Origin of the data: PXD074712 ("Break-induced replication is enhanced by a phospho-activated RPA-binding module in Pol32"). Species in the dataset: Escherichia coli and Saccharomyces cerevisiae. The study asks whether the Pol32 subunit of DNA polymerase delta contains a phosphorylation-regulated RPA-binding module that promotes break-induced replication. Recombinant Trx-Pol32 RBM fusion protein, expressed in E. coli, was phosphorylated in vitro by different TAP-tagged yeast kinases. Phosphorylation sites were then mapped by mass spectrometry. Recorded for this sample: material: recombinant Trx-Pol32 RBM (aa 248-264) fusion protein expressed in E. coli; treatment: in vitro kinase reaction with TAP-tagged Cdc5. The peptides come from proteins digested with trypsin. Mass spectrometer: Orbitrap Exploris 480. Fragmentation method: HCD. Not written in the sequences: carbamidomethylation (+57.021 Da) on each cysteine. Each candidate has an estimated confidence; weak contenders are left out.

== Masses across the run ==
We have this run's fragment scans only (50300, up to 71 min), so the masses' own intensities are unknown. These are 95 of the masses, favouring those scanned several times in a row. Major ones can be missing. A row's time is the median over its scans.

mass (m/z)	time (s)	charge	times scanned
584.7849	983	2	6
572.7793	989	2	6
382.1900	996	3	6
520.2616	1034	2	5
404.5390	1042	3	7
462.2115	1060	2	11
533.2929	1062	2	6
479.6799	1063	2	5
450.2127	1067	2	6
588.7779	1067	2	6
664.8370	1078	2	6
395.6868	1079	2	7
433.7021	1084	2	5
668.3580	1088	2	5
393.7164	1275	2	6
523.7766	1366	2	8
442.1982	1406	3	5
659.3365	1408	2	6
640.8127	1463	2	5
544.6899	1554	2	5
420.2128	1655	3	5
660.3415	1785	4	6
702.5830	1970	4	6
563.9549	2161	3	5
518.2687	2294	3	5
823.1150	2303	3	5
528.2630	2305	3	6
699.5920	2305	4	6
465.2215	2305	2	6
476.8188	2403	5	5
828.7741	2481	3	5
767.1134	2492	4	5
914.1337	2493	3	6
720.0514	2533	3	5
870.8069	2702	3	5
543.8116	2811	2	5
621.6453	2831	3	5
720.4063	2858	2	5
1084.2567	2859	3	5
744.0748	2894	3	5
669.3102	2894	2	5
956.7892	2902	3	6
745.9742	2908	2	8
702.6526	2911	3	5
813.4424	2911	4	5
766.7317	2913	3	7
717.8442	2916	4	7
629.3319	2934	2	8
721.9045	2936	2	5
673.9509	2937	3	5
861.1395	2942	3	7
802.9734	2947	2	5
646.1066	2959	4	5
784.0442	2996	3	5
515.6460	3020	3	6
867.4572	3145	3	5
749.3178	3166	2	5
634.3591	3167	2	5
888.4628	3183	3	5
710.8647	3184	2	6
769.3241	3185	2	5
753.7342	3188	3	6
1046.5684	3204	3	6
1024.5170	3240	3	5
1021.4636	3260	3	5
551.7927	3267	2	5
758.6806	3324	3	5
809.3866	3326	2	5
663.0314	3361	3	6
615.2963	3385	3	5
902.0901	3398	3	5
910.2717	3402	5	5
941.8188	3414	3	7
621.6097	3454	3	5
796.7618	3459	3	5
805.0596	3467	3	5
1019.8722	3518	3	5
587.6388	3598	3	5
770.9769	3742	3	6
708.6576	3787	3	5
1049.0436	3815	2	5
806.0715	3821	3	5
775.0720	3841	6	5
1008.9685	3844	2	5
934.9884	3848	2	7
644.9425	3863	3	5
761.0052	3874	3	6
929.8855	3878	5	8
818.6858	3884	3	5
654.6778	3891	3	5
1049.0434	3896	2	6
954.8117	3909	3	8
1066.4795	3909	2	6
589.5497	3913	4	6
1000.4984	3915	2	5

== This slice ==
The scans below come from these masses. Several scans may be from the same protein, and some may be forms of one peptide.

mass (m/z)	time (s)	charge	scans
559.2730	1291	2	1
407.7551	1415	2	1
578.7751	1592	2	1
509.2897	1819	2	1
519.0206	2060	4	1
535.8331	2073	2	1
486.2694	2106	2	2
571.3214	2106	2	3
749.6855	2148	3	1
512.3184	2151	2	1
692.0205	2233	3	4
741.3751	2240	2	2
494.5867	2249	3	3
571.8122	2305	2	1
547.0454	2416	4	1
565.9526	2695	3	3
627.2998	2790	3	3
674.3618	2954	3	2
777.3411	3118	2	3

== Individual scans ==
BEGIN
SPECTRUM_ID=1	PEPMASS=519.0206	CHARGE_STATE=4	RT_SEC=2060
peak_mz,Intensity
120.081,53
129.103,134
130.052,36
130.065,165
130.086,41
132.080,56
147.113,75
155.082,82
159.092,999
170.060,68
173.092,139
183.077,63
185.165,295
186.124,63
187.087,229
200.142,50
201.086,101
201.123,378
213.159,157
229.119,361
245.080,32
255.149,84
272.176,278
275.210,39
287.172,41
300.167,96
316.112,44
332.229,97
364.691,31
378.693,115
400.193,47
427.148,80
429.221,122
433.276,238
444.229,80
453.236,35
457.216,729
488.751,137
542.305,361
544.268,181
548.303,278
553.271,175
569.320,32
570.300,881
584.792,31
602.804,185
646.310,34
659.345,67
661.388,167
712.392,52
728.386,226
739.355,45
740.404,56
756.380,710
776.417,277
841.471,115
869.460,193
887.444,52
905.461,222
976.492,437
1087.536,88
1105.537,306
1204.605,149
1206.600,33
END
Assignment: RENGLWIVEAEDIDTGKK (almost certain, 99%)
Source protein: Aerobic glycerol-3-phosphate dehydrogenase (glpD, P13035)
Peak assignments:
129.103: y1-H2O+
130.086: y1-NH3+
147.113: y1+
159.092: W immonium
173.092: int. EA-CO
183.077: int. EA-H2O
185.165: int. IV-CO
186.124: int. GK
201.086: int. EA
201.123: int. VE-CO
213.159: int. IV
229.119: int. VE
275.210: y2+
287.172: int. TGK
316.112: int. AED
332.229: y3+
378.693: b6++
400.193: b3+
429.221: a4+
433.276: y4+
444.229: y8-H2O++
453.236: y8++
457.216: b4+
488.751: y9++
542.305: a5+
544.268: y10-H2O++
548.303: y5+
553.271: y10++
570.300: b5+
602.804: y11++
659.345: y12++
661.388: y6+
728.386: a6+
739.355: b6-NH3+
756.380: b6+
776.417: y7+
841.471: a7+
869.460: b7+
887.444: y8-H2O+
905.461: y8+
976.492: y9+
1087.536: y10-H2O+
1105.537: y10+
1204.605: y11+

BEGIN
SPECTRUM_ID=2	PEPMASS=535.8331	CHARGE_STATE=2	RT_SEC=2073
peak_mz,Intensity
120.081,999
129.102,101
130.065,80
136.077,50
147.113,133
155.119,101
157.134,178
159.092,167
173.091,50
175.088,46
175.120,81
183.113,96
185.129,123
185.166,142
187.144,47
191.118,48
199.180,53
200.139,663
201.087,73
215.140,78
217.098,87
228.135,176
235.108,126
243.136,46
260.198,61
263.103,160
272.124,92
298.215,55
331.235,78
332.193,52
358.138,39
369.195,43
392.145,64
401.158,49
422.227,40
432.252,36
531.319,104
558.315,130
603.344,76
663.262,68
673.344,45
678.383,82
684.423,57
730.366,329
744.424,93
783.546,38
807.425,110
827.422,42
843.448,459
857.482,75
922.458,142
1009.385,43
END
Assignment: not identified

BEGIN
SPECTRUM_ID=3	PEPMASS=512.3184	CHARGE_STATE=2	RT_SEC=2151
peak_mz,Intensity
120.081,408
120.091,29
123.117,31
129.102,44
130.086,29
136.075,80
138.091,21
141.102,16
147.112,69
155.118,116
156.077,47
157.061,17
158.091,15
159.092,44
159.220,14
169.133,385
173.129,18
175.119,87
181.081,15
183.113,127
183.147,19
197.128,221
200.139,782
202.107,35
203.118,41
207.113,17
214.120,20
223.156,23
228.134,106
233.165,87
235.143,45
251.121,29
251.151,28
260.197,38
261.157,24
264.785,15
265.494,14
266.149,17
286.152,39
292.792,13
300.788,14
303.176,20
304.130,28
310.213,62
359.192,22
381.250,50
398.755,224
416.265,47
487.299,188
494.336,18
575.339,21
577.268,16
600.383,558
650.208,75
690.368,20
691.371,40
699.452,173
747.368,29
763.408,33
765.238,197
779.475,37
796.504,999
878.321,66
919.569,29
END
Assignment: NLPVLAIQR (almost certain, 99%)
Source protein: Phosphoadenosine 5'-phosphosulfate reductase (cysH, Q8X7U3)
Peak assignments:
158.091: y1-NH3+
169.133: int. PV-CO
175.119: y1+
197.128: int. PV
200.139: a2+
228.134: b2+
286.152: y2-NH3+
303.176: y2+
310.213: int. LPV
381.250: int. PVLA
398.755: y7++
416.265: y3+
487.299: y4+
494.336: int. PVLAI
600.383: y5+
699.452: y6+
779.475: y7-NH3+
796.504: y7+

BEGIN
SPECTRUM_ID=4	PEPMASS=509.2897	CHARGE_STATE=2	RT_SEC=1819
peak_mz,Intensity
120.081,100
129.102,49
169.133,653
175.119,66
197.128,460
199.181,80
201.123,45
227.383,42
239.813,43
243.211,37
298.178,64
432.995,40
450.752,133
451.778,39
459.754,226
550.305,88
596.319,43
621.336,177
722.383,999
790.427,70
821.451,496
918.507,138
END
Assignment: VPVTAEFVR (almost certain, 99%)
Source protein: Multifunctional protein URA2 (URA2, P07259, Saccharomyces cerevisiae)
Peak assignments:
120.081: F immonium
169.133: a2+
175.119: y1+
197.128: b2+
201.123: int. VT
298.178: int. PVT
450.752: y8-H2O++
459.754: y8++
621.336: y5+
722.383: y6+
821.451: y7+
918.507: y8+

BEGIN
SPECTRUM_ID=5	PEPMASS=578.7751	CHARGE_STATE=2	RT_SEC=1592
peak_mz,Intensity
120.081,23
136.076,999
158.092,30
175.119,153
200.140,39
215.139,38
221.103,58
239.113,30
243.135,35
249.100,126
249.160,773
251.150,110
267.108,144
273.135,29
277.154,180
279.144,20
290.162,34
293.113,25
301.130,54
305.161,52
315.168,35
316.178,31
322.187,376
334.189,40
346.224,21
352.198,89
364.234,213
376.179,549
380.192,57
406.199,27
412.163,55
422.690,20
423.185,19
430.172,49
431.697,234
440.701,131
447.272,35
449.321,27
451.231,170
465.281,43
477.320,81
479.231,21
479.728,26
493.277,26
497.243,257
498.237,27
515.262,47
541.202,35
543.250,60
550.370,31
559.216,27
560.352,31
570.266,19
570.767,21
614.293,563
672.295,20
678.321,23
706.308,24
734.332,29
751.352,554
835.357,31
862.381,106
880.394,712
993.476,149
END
Assignment: YLEHYEFR (almost certain, 99%)
Source protein: Aerobic glycerol-3-phosphate dehydrogenase (glpD, P13035)
Peak assignments:
120.081: F immonium
136.076: Y immonium
158.092: y1-NH3+
175.119: y1+
215.139: int. LE-CO
239.113: int. EH-CO
243.135: int. LE
249.100: int. EH-H2O
249.160: a2+
267.108: int. EH
273.135: int. HY-CO
277.154: b2+
293.113: int. YE
301.130: int. HY
305.161: y2-NH3+
322.187: y2+
376.179: y5++
380.192: int. LEH
406.199: b3+
412.163: int. EHY-H2O
430.172: int. EHY
431.697: y6-H2O++
440.701: y6++
451.231: y3+
497.243: y7++
515.262: a4+
543.250: b4+
559.216: int. EHYE
570.266: precursor-NH3++
570.767: precursor-NH3++ iso1
614.293: y4+
734.332: y5-NH3+
751.352: y5+
835.357: b6+
862.381: y6-H2O+
880.394: y6+
993.476: y7+

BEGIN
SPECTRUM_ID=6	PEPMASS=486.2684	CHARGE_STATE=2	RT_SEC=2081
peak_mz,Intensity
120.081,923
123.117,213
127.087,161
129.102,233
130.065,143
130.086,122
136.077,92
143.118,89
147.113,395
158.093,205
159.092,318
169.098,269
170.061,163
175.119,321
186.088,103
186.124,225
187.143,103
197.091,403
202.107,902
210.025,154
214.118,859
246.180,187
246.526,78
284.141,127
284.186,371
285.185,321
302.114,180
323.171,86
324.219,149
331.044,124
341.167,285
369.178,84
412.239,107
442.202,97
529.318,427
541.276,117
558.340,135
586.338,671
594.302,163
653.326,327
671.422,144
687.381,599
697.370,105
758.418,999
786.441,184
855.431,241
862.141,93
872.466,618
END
Assignment: VNATGPWVK (almost certain, 99%)
Source protein: Aerobic glycerol-3-phosphate dehydrogenase (glpD, P13035)
Peak assignments:
129.102: y1-H2O+
130.086: y1-NH3+
147.113: y1+
158.093: int. NA-CO
159.092: W immonium
186.088: int. NA
186.124: a2+
197.091: b2-NH3+
214.118: b2+
246.180: y2+
284.141: int. PW
369.178: b4-NH3+
529.318: y4+
586.338: y5+
687.381: y6+
758.418: y7+
855.431: y8-NH3+
872.466: y8+

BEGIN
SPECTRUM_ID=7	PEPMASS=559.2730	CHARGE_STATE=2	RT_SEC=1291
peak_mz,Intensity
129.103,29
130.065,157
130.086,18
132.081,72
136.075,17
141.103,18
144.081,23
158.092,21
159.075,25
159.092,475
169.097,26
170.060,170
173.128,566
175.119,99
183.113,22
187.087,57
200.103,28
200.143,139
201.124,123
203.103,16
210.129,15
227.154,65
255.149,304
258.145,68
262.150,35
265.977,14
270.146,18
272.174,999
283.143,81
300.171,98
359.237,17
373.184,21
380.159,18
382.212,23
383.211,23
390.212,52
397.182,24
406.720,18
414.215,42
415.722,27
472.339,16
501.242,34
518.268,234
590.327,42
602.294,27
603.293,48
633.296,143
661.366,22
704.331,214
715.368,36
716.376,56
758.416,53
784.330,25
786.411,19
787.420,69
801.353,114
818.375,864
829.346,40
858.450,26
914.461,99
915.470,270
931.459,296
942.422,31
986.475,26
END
Assignment: WLNADQQSR (almost certain, 99%)
Source protein: Aerobic glycerol-3-phosphate dehydrogenase (glpD, P13035)
Peak assignments:
158.092: y1-NH3+
159.092: W immonium
175.119: y1+
262.150: y2+
272.174: a2+
300.171: b2+
373.184: y3-NH3+
390.212: y3+
397.182: b3-NH3+
414.215: b3+
501.242: y4-NH3+
518.268: y4+
633.296: y5+
704.331: y6+
801.353: y7-NH3+
818.375: y7+
931.459: y8+

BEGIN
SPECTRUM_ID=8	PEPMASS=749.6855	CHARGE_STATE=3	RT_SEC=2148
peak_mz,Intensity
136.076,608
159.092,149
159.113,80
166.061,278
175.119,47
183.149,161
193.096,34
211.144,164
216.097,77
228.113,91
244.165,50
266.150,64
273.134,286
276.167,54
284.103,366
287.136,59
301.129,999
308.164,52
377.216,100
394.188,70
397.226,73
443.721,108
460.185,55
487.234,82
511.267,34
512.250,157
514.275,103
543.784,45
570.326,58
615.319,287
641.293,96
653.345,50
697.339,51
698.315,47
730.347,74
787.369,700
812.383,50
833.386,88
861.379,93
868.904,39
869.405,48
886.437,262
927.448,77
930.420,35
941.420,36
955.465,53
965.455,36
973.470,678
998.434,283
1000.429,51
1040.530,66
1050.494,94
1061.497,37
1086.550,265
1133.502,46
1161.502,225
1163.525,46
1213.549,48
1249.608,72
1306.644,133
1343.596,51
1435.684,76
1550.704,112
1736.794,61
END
Assignment: YHPLWDEGYLSVGDTHTTR (almost certain, 99%)
Source protein: Phosphoadenosine 5'-phosphosulfate reductase (cysH, Q8X7U3)
Peak assignments:
136.076: Y immonium
159.092: W immonium
175.119: y1+
183.149: int. PL-CO
211.144: int. PL
273.134: a2+
276.167: y2+
301.129: b2+
308.164: y5++
377.216: y3+
394.188: y7++
397.226: int. PLW
443.721: y8++
487.234: y9++
511.267: b4+
512.250: int. PLWD
514.275: y4+
543.784: y10++
615.319: y5+
641.293: int. PLWDE
697.339: b5+
698.315: int. PLWDEG
730.347: y6+
787.369: y7+
812.383: b6+
868.904: y15++
869.405: y8-NH3+
886.437: y8+
941.420: b7+
955.465: y9-H2O+
965.455: y17-NH3++
973.470: y9+
998.434: b8+
1086.550: y10+
1133.502: a9+
1161.502: b9+
1249.608: y11+
1306.644: y12+
1343.596: b11-H2O+
1435.684: y13+
1550.704: y14+
1736.794: y15+

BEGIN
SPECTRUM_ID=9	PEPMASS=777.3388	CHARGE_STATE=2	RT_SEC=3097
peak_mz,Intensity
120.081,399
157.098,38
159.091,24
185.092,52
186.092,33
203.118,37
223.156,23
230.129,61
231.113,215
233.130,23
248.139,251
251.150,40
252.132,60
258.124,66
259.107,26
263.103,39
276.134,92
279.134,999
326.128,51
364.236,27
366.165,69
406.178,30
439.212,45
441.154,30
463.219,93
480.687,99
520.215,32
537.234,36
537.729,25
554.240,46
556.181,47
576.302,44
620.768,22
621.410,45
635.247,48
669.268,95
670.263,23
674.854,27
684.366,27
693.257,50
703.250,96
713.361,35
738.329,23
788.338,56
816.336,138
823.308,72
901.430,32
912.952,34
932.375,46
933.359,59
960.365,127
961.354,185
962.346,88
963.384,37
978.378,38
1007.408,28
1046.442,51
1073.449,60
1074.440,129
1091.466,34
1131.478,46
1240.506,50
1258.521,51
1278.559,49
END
Assignment: QFFDDGMHLPSPY (almost certain, 99%)
Source protein: Aerobic glycerol-3-phosphate dehydrogenase (glpD, P13035)
Peak assignments:
120.081: F immonium
157.098: int. PS-CO
185.092: int. PS
223.156: int. HL-CO
248.139: a2+
251.150: int. HL
258.124: b2-H2O+
259.107: b2-NH3+
263.103: int. FD
276.134: b2+
279.134: y2+
326.128: int. GMH
366.165: y3+
406.178: b3-NH3+
439.212: int. GMHL
441.154: int. DGMH
463.219: y4+
480.687: b8-H2O++
520.215: b4-H2O+
537.234: b9-H2O++
576.302: y5+
635.247: b5-H2O+
693.257: b6-NH3+
713.361: y6+
823.308: b7-H2O+
901.430: y8+
960.365: b8-H2O+
961.354: b8-NH3+
978.378: b8+
1073.449: b9-H2O+
1074.440: b9-NH3+
1091.466: b9+
1131.478: y10+
1258.521: b11-NH3+

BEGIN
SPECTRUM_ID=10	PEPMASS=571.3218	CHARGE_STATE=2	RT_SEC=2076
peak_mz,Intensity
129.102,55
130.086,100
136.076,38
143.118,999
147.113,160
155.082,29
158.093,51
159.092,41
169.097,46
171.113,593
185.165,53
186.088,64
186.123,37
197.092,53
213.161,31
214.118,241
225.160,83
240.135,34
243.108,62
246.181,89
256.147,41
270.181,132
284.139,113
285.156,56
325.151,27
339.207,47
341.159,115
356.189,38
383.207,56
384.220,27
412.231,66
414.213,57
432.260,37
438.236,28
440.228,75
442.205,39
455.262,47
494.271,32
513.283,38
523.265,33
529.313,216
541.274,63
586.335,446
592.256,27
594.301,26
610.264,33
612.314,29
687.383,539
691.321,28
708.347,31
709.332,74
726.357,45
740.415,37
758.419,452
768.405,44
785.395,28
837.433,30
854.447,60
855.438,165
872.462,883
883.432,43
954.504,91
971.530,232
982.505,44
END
Relative to scan 6, the neutral mass is about 170.11 Da heavier. Recurring here: scan 6's y1+, y2+, y4+, y5+, y6+, y7+ and y8+. Shifted by that mass: scan 6's b2+ to 384.220 (b4+ here).
Assignment: GLVNATGPWVK (almost certain, 99%)
Source protein: Aerobic glycerol-3-phosphate dehydrogenase (glpD, P13035)
Peak assignments:
129.102: y1-H2O+
130.086: y1-NH3+
143.118: a2+
147.113: y1+
155.082: int. GP
158.093: int. NA-CO
159.092: W immonium
171.113: b2+
185.165: int. LV-CO
186.088: int. NA
186.123: int. VN-CO
213.161: int. LV
214.118: int. VN
246.181: y2+
256.147: int. PW-CO
270.181: b3+
284.139: int. PW
285.156: y5-NH3++
341.159: int. GPW
383.207: int. PWV
384.220: b4+
432.260: y3+
438.236: b5-NH3+
440.228: int. GPWV
455.262: b5+
529.313: y4+
586.335: y5+
687.383: y6+
740.415: y7-H2O+
758.419: y7+
854.447: y8-H2O+
855.438: y8-NH3+
872.462: y8+
954.504: y9-NH3+
971.530: y9+

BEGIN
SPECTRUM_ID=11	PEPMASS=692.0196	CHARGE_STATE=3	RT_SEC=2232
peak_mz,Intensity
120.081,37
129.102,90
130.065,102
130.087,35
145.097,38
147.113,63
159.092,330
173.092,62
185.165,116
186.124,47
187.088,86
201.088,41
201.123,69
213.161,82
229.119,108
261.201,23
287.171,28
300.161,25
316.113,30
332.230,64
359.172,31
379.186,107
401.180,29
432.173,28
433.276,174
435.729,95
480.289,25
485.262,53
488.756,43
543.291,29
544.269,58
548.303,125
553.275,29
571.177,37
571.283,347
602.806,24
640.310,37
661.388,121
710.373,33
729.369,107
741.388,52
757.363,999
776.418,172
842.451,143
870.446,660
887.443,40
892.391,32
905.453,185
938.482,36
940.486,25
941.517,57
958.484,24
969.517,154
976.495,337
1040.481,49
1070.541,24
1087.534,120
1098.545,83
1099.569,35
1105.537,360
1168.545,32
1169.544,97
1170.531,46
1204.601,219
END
Against scan 1, the neutral mass is about 0.98 Da heavier. Recurring here: scan 1's y7+, y8+, y9+, y9++, y10+, y10++, y11+ and y11++. Shifted by that mass, divided by the ion's charge: scan 1's b3+ to 401.180, b5+ to 571.283, b6+ to 757.363, b6++ to 379.186, b7+ to 870.446.
Assignment: REN[+0.9840]GLWIVEAEDIDTGKK (highly likely, 95%)
Source protein: Aerobic glycerol-3-phosphate dehydrogenase (glpD, P13035)
Peak assignments:
129.102: y1-H2O+
130.087: y1-NH3+
147.113: y1+
159.092: W immonium
173.092: int. EA-CO
185.165: int. IV-CO
186.124: int. GK
201.088: int. EA
201.123: int. VE-CO
213.161: int. IV
229.119: int. VE
287.171: int. TGK
316.113: int. AED
332.230: y3+
379.186: b6++
401.180: b3+
433.276: y4+
435.729: b7++
485.262: b8++
488.756: y9++
543.291: a5+
544.269: y10-H2O++
548.303: y5+
553.275: y10++
571.283: b5+
602.806: y11++
661.388: y6+
729.369: a6+
757.363: b6+
776.418: y7+
842.451: a7+
870.446: b7+
887.443: y8-H2O+
905.453: y8+
941.517: a8+
958.484: y9-H2O+
969.517: b8+
976.495: y9+
1087.534: y10-H2O+
1105.537: y10+
1204.601: y11+

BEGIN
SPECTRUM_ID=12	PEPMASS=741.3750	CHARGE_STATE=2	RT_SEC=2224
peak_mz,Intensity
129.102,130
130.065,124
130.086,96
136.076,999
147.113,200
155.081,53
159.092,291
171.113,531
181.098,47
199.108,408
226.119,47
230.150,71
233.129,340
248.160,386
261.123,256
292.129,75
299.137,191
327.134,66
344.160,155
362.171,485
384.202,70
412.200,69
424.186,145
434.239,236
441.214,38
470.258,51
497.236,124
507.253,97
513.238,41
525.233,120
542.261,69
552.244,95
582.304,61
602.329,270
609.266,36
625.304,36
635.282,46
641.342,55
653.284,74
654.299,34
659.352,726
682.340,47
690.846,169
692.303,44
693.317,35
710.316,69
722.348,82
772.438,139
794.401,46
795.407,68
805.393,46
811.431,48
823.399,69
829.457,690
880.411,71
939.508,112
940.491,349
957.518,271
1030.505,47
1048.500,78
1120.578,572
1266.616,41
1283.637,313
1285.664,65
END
Assignment: TPYYQGIGPAWTK (almost certain, 99%)
Source protein: Aerobic glycerol-3-phosphate dehydrogenase (glpD, P13035)
Peak assignments:
129.102: y1-H2O+
130.086: y1-NH3+
136.076: Y immonium
147.113: y1+
155.081: int. GP
159.092: W immonium
171.113: a2+
181.098: b2-H2O+
199.108: b2+
226.119: int. GPA
230.150: y2-H2O+
233.129: int. PY-CO
248.160: y2+
261.123: int. PY
292.129: int. YQ
299.137: int. YY-CO
327.134: int. YY
344.160: b3-H2O+
362.171: b3+
412.200: int. GPAW
424.186: int. PYY
434.239: y3+
470.258: y9-H2O++
497.236: a4+
525.233: b4+
552.244: int. PYYQ
602.329: y5+
609.266: int. PYYQG
635.282: b5-H2O+
641.342: y6-H2O+
653.284: b5+
659.352: y6+
682.340: y12-NH3++
690.846: y12++
692.303: b6-H2O+
710.316: b6+
722.348: int. PYYQGI
772.438: y7+
795.407: a7+
805.393: b7-H2O+
823.399: b7+
829.457: y8+
880.411: b8+
939.508: y9-H2O+
940.491: y9-NH3+
957.518: y9+
1030.505: b10-H2O+
1048.500: b10+
1120.578: y10+
1266.616: y11-NH3+
1283.637: y11+

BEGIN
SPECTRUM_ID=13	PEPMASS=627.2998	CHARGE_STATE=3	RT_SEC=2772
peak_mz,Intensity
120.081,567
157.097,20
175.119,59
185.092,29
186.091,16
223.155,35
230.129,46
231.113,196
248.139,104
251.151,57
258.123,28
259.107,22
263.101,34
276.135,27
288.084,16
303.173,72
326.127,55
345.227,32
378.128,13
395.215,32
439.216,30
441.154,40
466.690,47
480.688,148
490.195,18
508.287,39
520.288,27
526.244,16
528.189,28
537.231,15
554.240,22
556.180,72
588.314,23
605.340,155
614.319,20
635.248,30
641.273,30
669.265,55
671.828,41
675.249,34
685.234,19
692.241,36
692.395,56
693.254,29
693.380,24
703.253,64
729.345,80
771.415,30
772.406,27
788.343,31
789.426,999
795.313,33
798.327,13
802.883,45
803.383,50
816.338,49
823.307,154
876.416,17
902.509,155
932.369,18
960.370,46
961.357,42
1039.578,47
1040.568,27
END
Compared with scan 9, this peptide measures about 326.21 Da heavier. Shared peaks include that scan's b2+. Moved by the same mass: that scan's y2+ to 605.340 (y5+ here), y4+ to 789.426 (y7+ here), y5+ to 902.509 (y8+ here), y6+ to 1039.578 (y9+ here).
Assignment: QFFDDGMHLPSPYGIR (almost certain, 99%)
Source protein: Aerobic glycerol-3-phosphate dehydrogenase (glpD, P13035)
Peak assignments:
120.081: F immonium
157.097: int. PS-CO
175.119: y1+
185.092: int. PS
223.155: int. HL-CO
248.139: a2+
251.151: int. HL
258.123: b2-H2O+
259.107: b2-NH3+
263.101: int. FD
276.135: b2+
288.084: int. DDG
303.173: y5++
326.127: int. GMH
345.227: y3+
378.128: int. FDD
395.215: y7++
439.216: int. GMHL
441.154: int. DGMH
480.688: b8-H2O++
508.287: y4+
520.288: y9++
537.231: b9-H2O++
588.314: y5-NH3+
605.340: y5+
614.319: y11++
635.248: b5-H2O+
671.828: y12++
693.254: b6-NH3+
729.345: y13++
771.415: y7-H2O+
772.406: y7-NH3+
789.426: y7+
802.883: y14++
803.383: y14++ iso1
823.307: b7-H2O+
876.416: y15++
902.509: y8+
960.370: b8-H2O+
961.357: b8-NH3+
1039.578: y9+

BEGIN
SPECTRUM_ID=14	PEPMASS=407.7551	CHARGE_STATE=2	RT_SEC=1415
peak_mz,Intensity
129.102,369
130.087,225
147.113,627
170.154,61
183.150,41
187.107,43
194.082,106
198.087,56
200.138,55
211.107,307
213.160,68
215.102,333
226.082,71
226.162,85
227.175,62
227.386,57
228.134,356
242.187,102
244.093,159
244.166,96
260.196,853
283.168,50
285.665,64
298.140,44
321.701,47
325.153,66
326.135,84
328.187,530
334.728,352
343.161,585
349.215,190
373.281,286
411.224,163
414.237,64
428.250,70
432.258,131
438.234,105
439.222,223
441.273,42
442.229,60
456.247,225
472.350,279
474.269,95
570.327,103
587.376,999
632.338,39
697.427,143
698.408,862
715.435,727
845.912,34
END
Assignment: VQDVILK (almost certain, 99%)
Source protein: Bifunctional aldehyde-alcohol dehydrogenase AdhE (adhE, P0A9Q8)
Peak assignments:
129.102: y1-H2O+
130.087: y1-NH3+
147.113: y1+
187.107: int. DV-CO
200.138: a2+
211.107: b2-NH3+
213.160: int. VI
215.102: int. DV
227.175: int. IL
228.134: b2+
242.187: y2-H2O+
244.093: int. QD
260.196: y2+
325.153: b3-H2O+
326.135: b3-NH3+
328.187: int. DVI
343.161: b3+
349.215: y6-H2O++
373.281: y3+
414.237: a4+
441.273: int. DVIL
442.229: b4+
456.247: int. QDVI
472.350: y4+
587.376: y5+
697.427: y6-H2O+
698.408: y6-NH3+
715.435: y6+

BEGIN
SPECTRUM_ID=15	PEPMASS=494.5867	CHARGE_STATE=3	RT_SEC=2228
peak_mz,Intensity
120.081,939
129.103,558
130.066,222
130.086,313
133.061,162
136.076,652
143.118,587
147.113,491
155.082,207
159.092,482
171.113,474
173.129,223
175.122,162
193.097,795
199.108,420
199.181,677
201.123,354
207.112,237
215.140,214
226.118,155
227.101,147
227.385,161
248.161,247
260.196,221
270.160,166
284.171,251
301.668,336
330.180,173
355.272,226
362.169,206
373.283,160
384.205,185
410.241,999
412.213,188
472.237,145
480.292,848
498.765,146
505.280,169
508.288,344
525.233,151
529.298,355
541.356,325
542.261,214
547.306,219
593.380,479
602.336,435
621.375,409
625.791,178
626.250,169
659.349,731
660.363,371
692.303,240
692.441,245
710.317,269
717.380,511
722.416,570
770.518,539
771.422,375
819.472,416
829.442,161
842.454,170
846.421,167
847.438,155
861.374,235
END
Same neutral mass as scan 12, in a different charge state and at about the same time. The peaks in common include scan 12's b3+, b4+, b6+, y1+, y2+, y5+, y6+ and y8+.
Assignment: TPYYQGIGPAWTK (almost certain, 99%)
Source protein: Aerobic glycerol-3-phosphate dehydrogenase (glpD, P13035)
Peak assignments:
129.103: y1-H2O+
130.086: y1-NH3+
136.076: Y immonium
147.113: y1+
159.092: W immonium
171.113: a2+
199.108: b2+
226.118: int. GPA
248.161: y2+
301.668: y5++
330.180: y6++
362.169: b3+
505.280: y4+
525.233: b4+
602.336: y5+
659.349: y6+
692.303: b6-H2O+
710.317: b6+
829.442: y8+

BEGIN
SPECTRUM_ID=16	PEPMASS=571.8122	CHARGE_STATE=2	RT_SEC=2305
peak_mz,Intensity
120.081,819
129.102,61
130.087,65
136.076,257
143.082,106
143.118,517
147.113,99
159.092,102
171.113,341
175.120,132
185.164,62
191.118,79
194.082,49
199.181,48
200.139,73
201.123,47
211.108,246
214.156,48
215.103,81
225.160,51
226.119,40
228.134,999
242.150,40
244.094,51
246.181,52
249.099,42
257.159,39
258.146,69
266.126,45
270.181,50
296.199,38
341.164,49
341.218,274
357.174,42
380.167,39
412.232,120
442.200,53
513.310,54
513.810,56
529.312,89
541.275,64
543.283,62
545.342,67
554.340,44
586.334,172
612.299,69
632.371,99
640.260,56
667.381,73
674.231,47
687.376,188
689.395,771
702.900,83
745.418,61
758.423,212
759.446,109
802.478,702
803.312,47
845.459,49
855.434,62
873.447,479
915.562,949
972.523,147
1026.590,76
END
Against scan 10, the neutral mass is about 0.98 Da heavier. Shared peaks include that scan's b2+, b3+, y1+, y2+, y4+, y5+, y6+ and y7+. Moved by the same mass: that scan's y8+ to 873.447, y9+ to 972.523.
Assignment: GLVN[+0.9840]ATGPWVK (almost certain, 99%)
Source protein: Aerobic glycerol-3-phosphate dehydrogenase (glpD, P13035)
Peak assignments:
129.102: y1-H2O+
130.087: y1-NH3+
143.118: a2+
147.113: y1+
159.092: W immonium
171.113: b2+
246.181: y2+
270.181: b3+
529.312: y4+
586.334: y5+
687.376: y6+
758.423: y7+
855.434: y8-H2O+
873.447: y8+
972.523: y9+

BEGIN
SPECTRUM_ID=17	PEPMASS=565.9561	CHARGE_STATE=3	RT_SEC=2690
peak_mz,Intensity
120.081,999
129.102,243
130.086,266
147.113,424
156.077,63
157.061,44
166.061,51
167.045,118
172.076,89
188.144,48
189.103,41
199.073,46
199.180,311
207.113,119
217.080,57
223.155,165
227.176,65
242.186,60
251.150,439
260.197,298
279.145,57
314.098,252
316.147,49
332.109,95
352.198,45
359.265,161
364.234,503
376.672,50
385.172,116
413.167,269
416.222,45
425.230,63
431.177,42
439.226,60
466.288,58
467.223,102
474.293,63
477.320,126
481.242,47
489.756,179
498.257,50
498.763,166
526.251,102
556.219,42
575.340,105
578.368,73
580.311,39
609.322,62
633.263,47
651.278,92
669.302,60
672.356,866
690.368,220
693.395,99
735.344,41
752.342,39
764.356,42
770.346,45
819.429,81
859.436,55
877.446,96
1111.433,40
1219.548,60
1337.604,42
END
Assignment: unknown

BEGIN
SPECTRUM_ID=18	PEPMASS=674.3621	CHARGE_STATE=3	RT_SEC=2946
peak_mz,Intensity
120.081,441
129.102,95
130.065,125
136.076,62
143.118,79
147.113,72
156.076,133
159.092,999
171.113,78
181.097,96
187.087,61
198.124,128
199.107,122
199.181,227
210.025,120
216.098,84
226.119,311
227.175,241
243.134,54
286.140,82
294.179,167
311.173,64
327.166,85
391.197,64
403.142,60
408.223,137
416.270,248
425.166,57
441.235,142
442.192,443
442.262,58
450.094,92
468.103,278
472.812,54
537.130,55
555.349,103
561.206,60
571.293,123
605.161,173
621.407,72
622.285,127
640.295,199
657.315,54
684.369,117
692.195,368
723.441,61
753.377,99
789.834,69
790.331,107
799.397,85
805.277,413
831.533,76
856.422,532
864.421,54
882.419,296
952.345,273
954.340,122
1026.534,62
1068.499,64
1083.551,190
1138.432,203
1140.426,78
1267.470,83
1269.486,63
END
Assignment: ILINTPASQGGIGDLYNFK (almost certain, 99%)
Source protein: Bifunctional aldehyde-alcohol dehydrogenase AdhE (adhE, P0A9Q8)
Peak assignments:
120.081: F immonium
129.102: y1-H2O+
136.076: Y immonium
147.113: y1+
199.181: a2+
227.175: b2+
286.140: int. IGD
294.179: y2+
391.197: y3-NH3+
408.223: y3+
555.349: b5+
571.293: y4+
684.369: y5+
723.441: b7+
799.397: y6+
856.422: y7+
1026.534: y9+
1083.551: y10+

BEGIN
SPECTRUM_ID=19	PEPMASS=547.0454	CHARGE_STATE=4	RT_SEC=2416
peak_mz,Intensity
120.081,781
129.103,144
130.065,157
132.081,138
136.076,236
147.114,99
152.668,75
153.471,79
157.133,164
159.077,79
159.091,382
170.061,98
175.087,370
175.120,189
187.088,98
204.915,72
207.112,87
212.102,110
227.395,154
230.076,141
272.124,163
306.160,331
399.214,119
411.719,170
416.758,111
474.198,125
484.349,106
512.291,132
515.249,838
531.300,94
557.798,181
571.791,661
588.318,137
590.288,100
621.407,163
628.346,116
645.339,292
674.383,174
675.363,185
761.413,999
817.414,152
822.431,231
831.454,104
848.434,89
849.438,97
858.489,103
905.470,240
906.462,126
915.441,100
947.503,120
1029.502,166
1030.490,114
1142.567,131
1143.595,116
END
Assignment: ALMHHPDINLILATGGPGMVK (almost certain, 99%)
Source protein: Bifunctional aldehyde-alcohol dehydrogenase AdhE (adhE, P0A9Q8)
Peak assignments:
129.103: y1-H2O+
147.114: y1+
157.133: a2+
212.102: int. GGP
515.249: b9++
531.300: y5+
571.791: b10++
588.318: y6+
590.288: b5+
628.346: b11++
645.339: y7+
817.414: y9+
915.441: b8+
1029.502: b9+
1142.567: b10+

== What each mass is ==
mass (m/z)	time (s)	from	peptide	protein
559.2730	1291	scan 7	WLNADQQSR	glpD
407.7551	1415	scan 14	VQDVILK	adhE
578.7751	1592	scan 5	YLEHYEFR	glpD
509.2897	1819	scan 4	VPVTAEFVR	URA2
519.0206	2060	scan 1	RENGLWIVEAEDIDTGKK	glpD
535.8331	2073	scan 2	unlabelled	-
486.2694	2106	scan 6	VNATGPWVK	glpD
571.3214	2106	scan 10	GLVNATGPWVK	glpD
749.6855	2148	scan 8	YHPLWDEGYLSVGDTHTTR	cysH
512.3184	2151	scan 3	NLPVLAIQR	cysH
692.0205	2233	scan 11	REN[+0.9840]GLWIVEAEDIDTGKK	glpD
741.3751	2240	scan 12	TPYYQGIGPAWTK	glpD
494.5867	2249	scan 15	TPYYQGIGPAWTK	glpD
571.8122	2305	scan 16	GLVN[+0.9840]ATGPWVK	glpD
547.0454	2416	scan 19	ALMHHPDINLILATGGPGMVK	adhE
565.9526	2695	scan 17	unlabelled	-
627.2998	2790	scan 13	QFFDDGMHLPSPYGIR	glpD
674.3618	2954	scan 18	ILINTPASQGGIGDLYNFK	adhE
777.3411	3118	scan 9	QFFDDGMHLPSPY	glpD

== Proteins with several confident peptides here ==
- Scans 1, 5, 6, 7, 9, 10, 11, 12, 13, 15 and 16: 8 peptides of Aerobic glycerol-3-phosphate dehydrogenase (glpD, P13035). These scans cover residues 55-62, 177-194, 201-227, 370-382 and 476-484 of its 501 residues.
- Scans 3 and 8: 2 peptides of Phosphoadenosine 5'-phosphosulfate reductase (cysH, Q8X7U3). These scans cover residues 166-174 and 201-219 of its 244 residues.
- Scans 14, 18 and 19: 3 peptides of Bifunctional aldehyde-alcohol dehydrogenase AdhE (adhE, P0A9Q8). These scans cover residues 180-200, 282-288 and 394-412 of its 891 residues.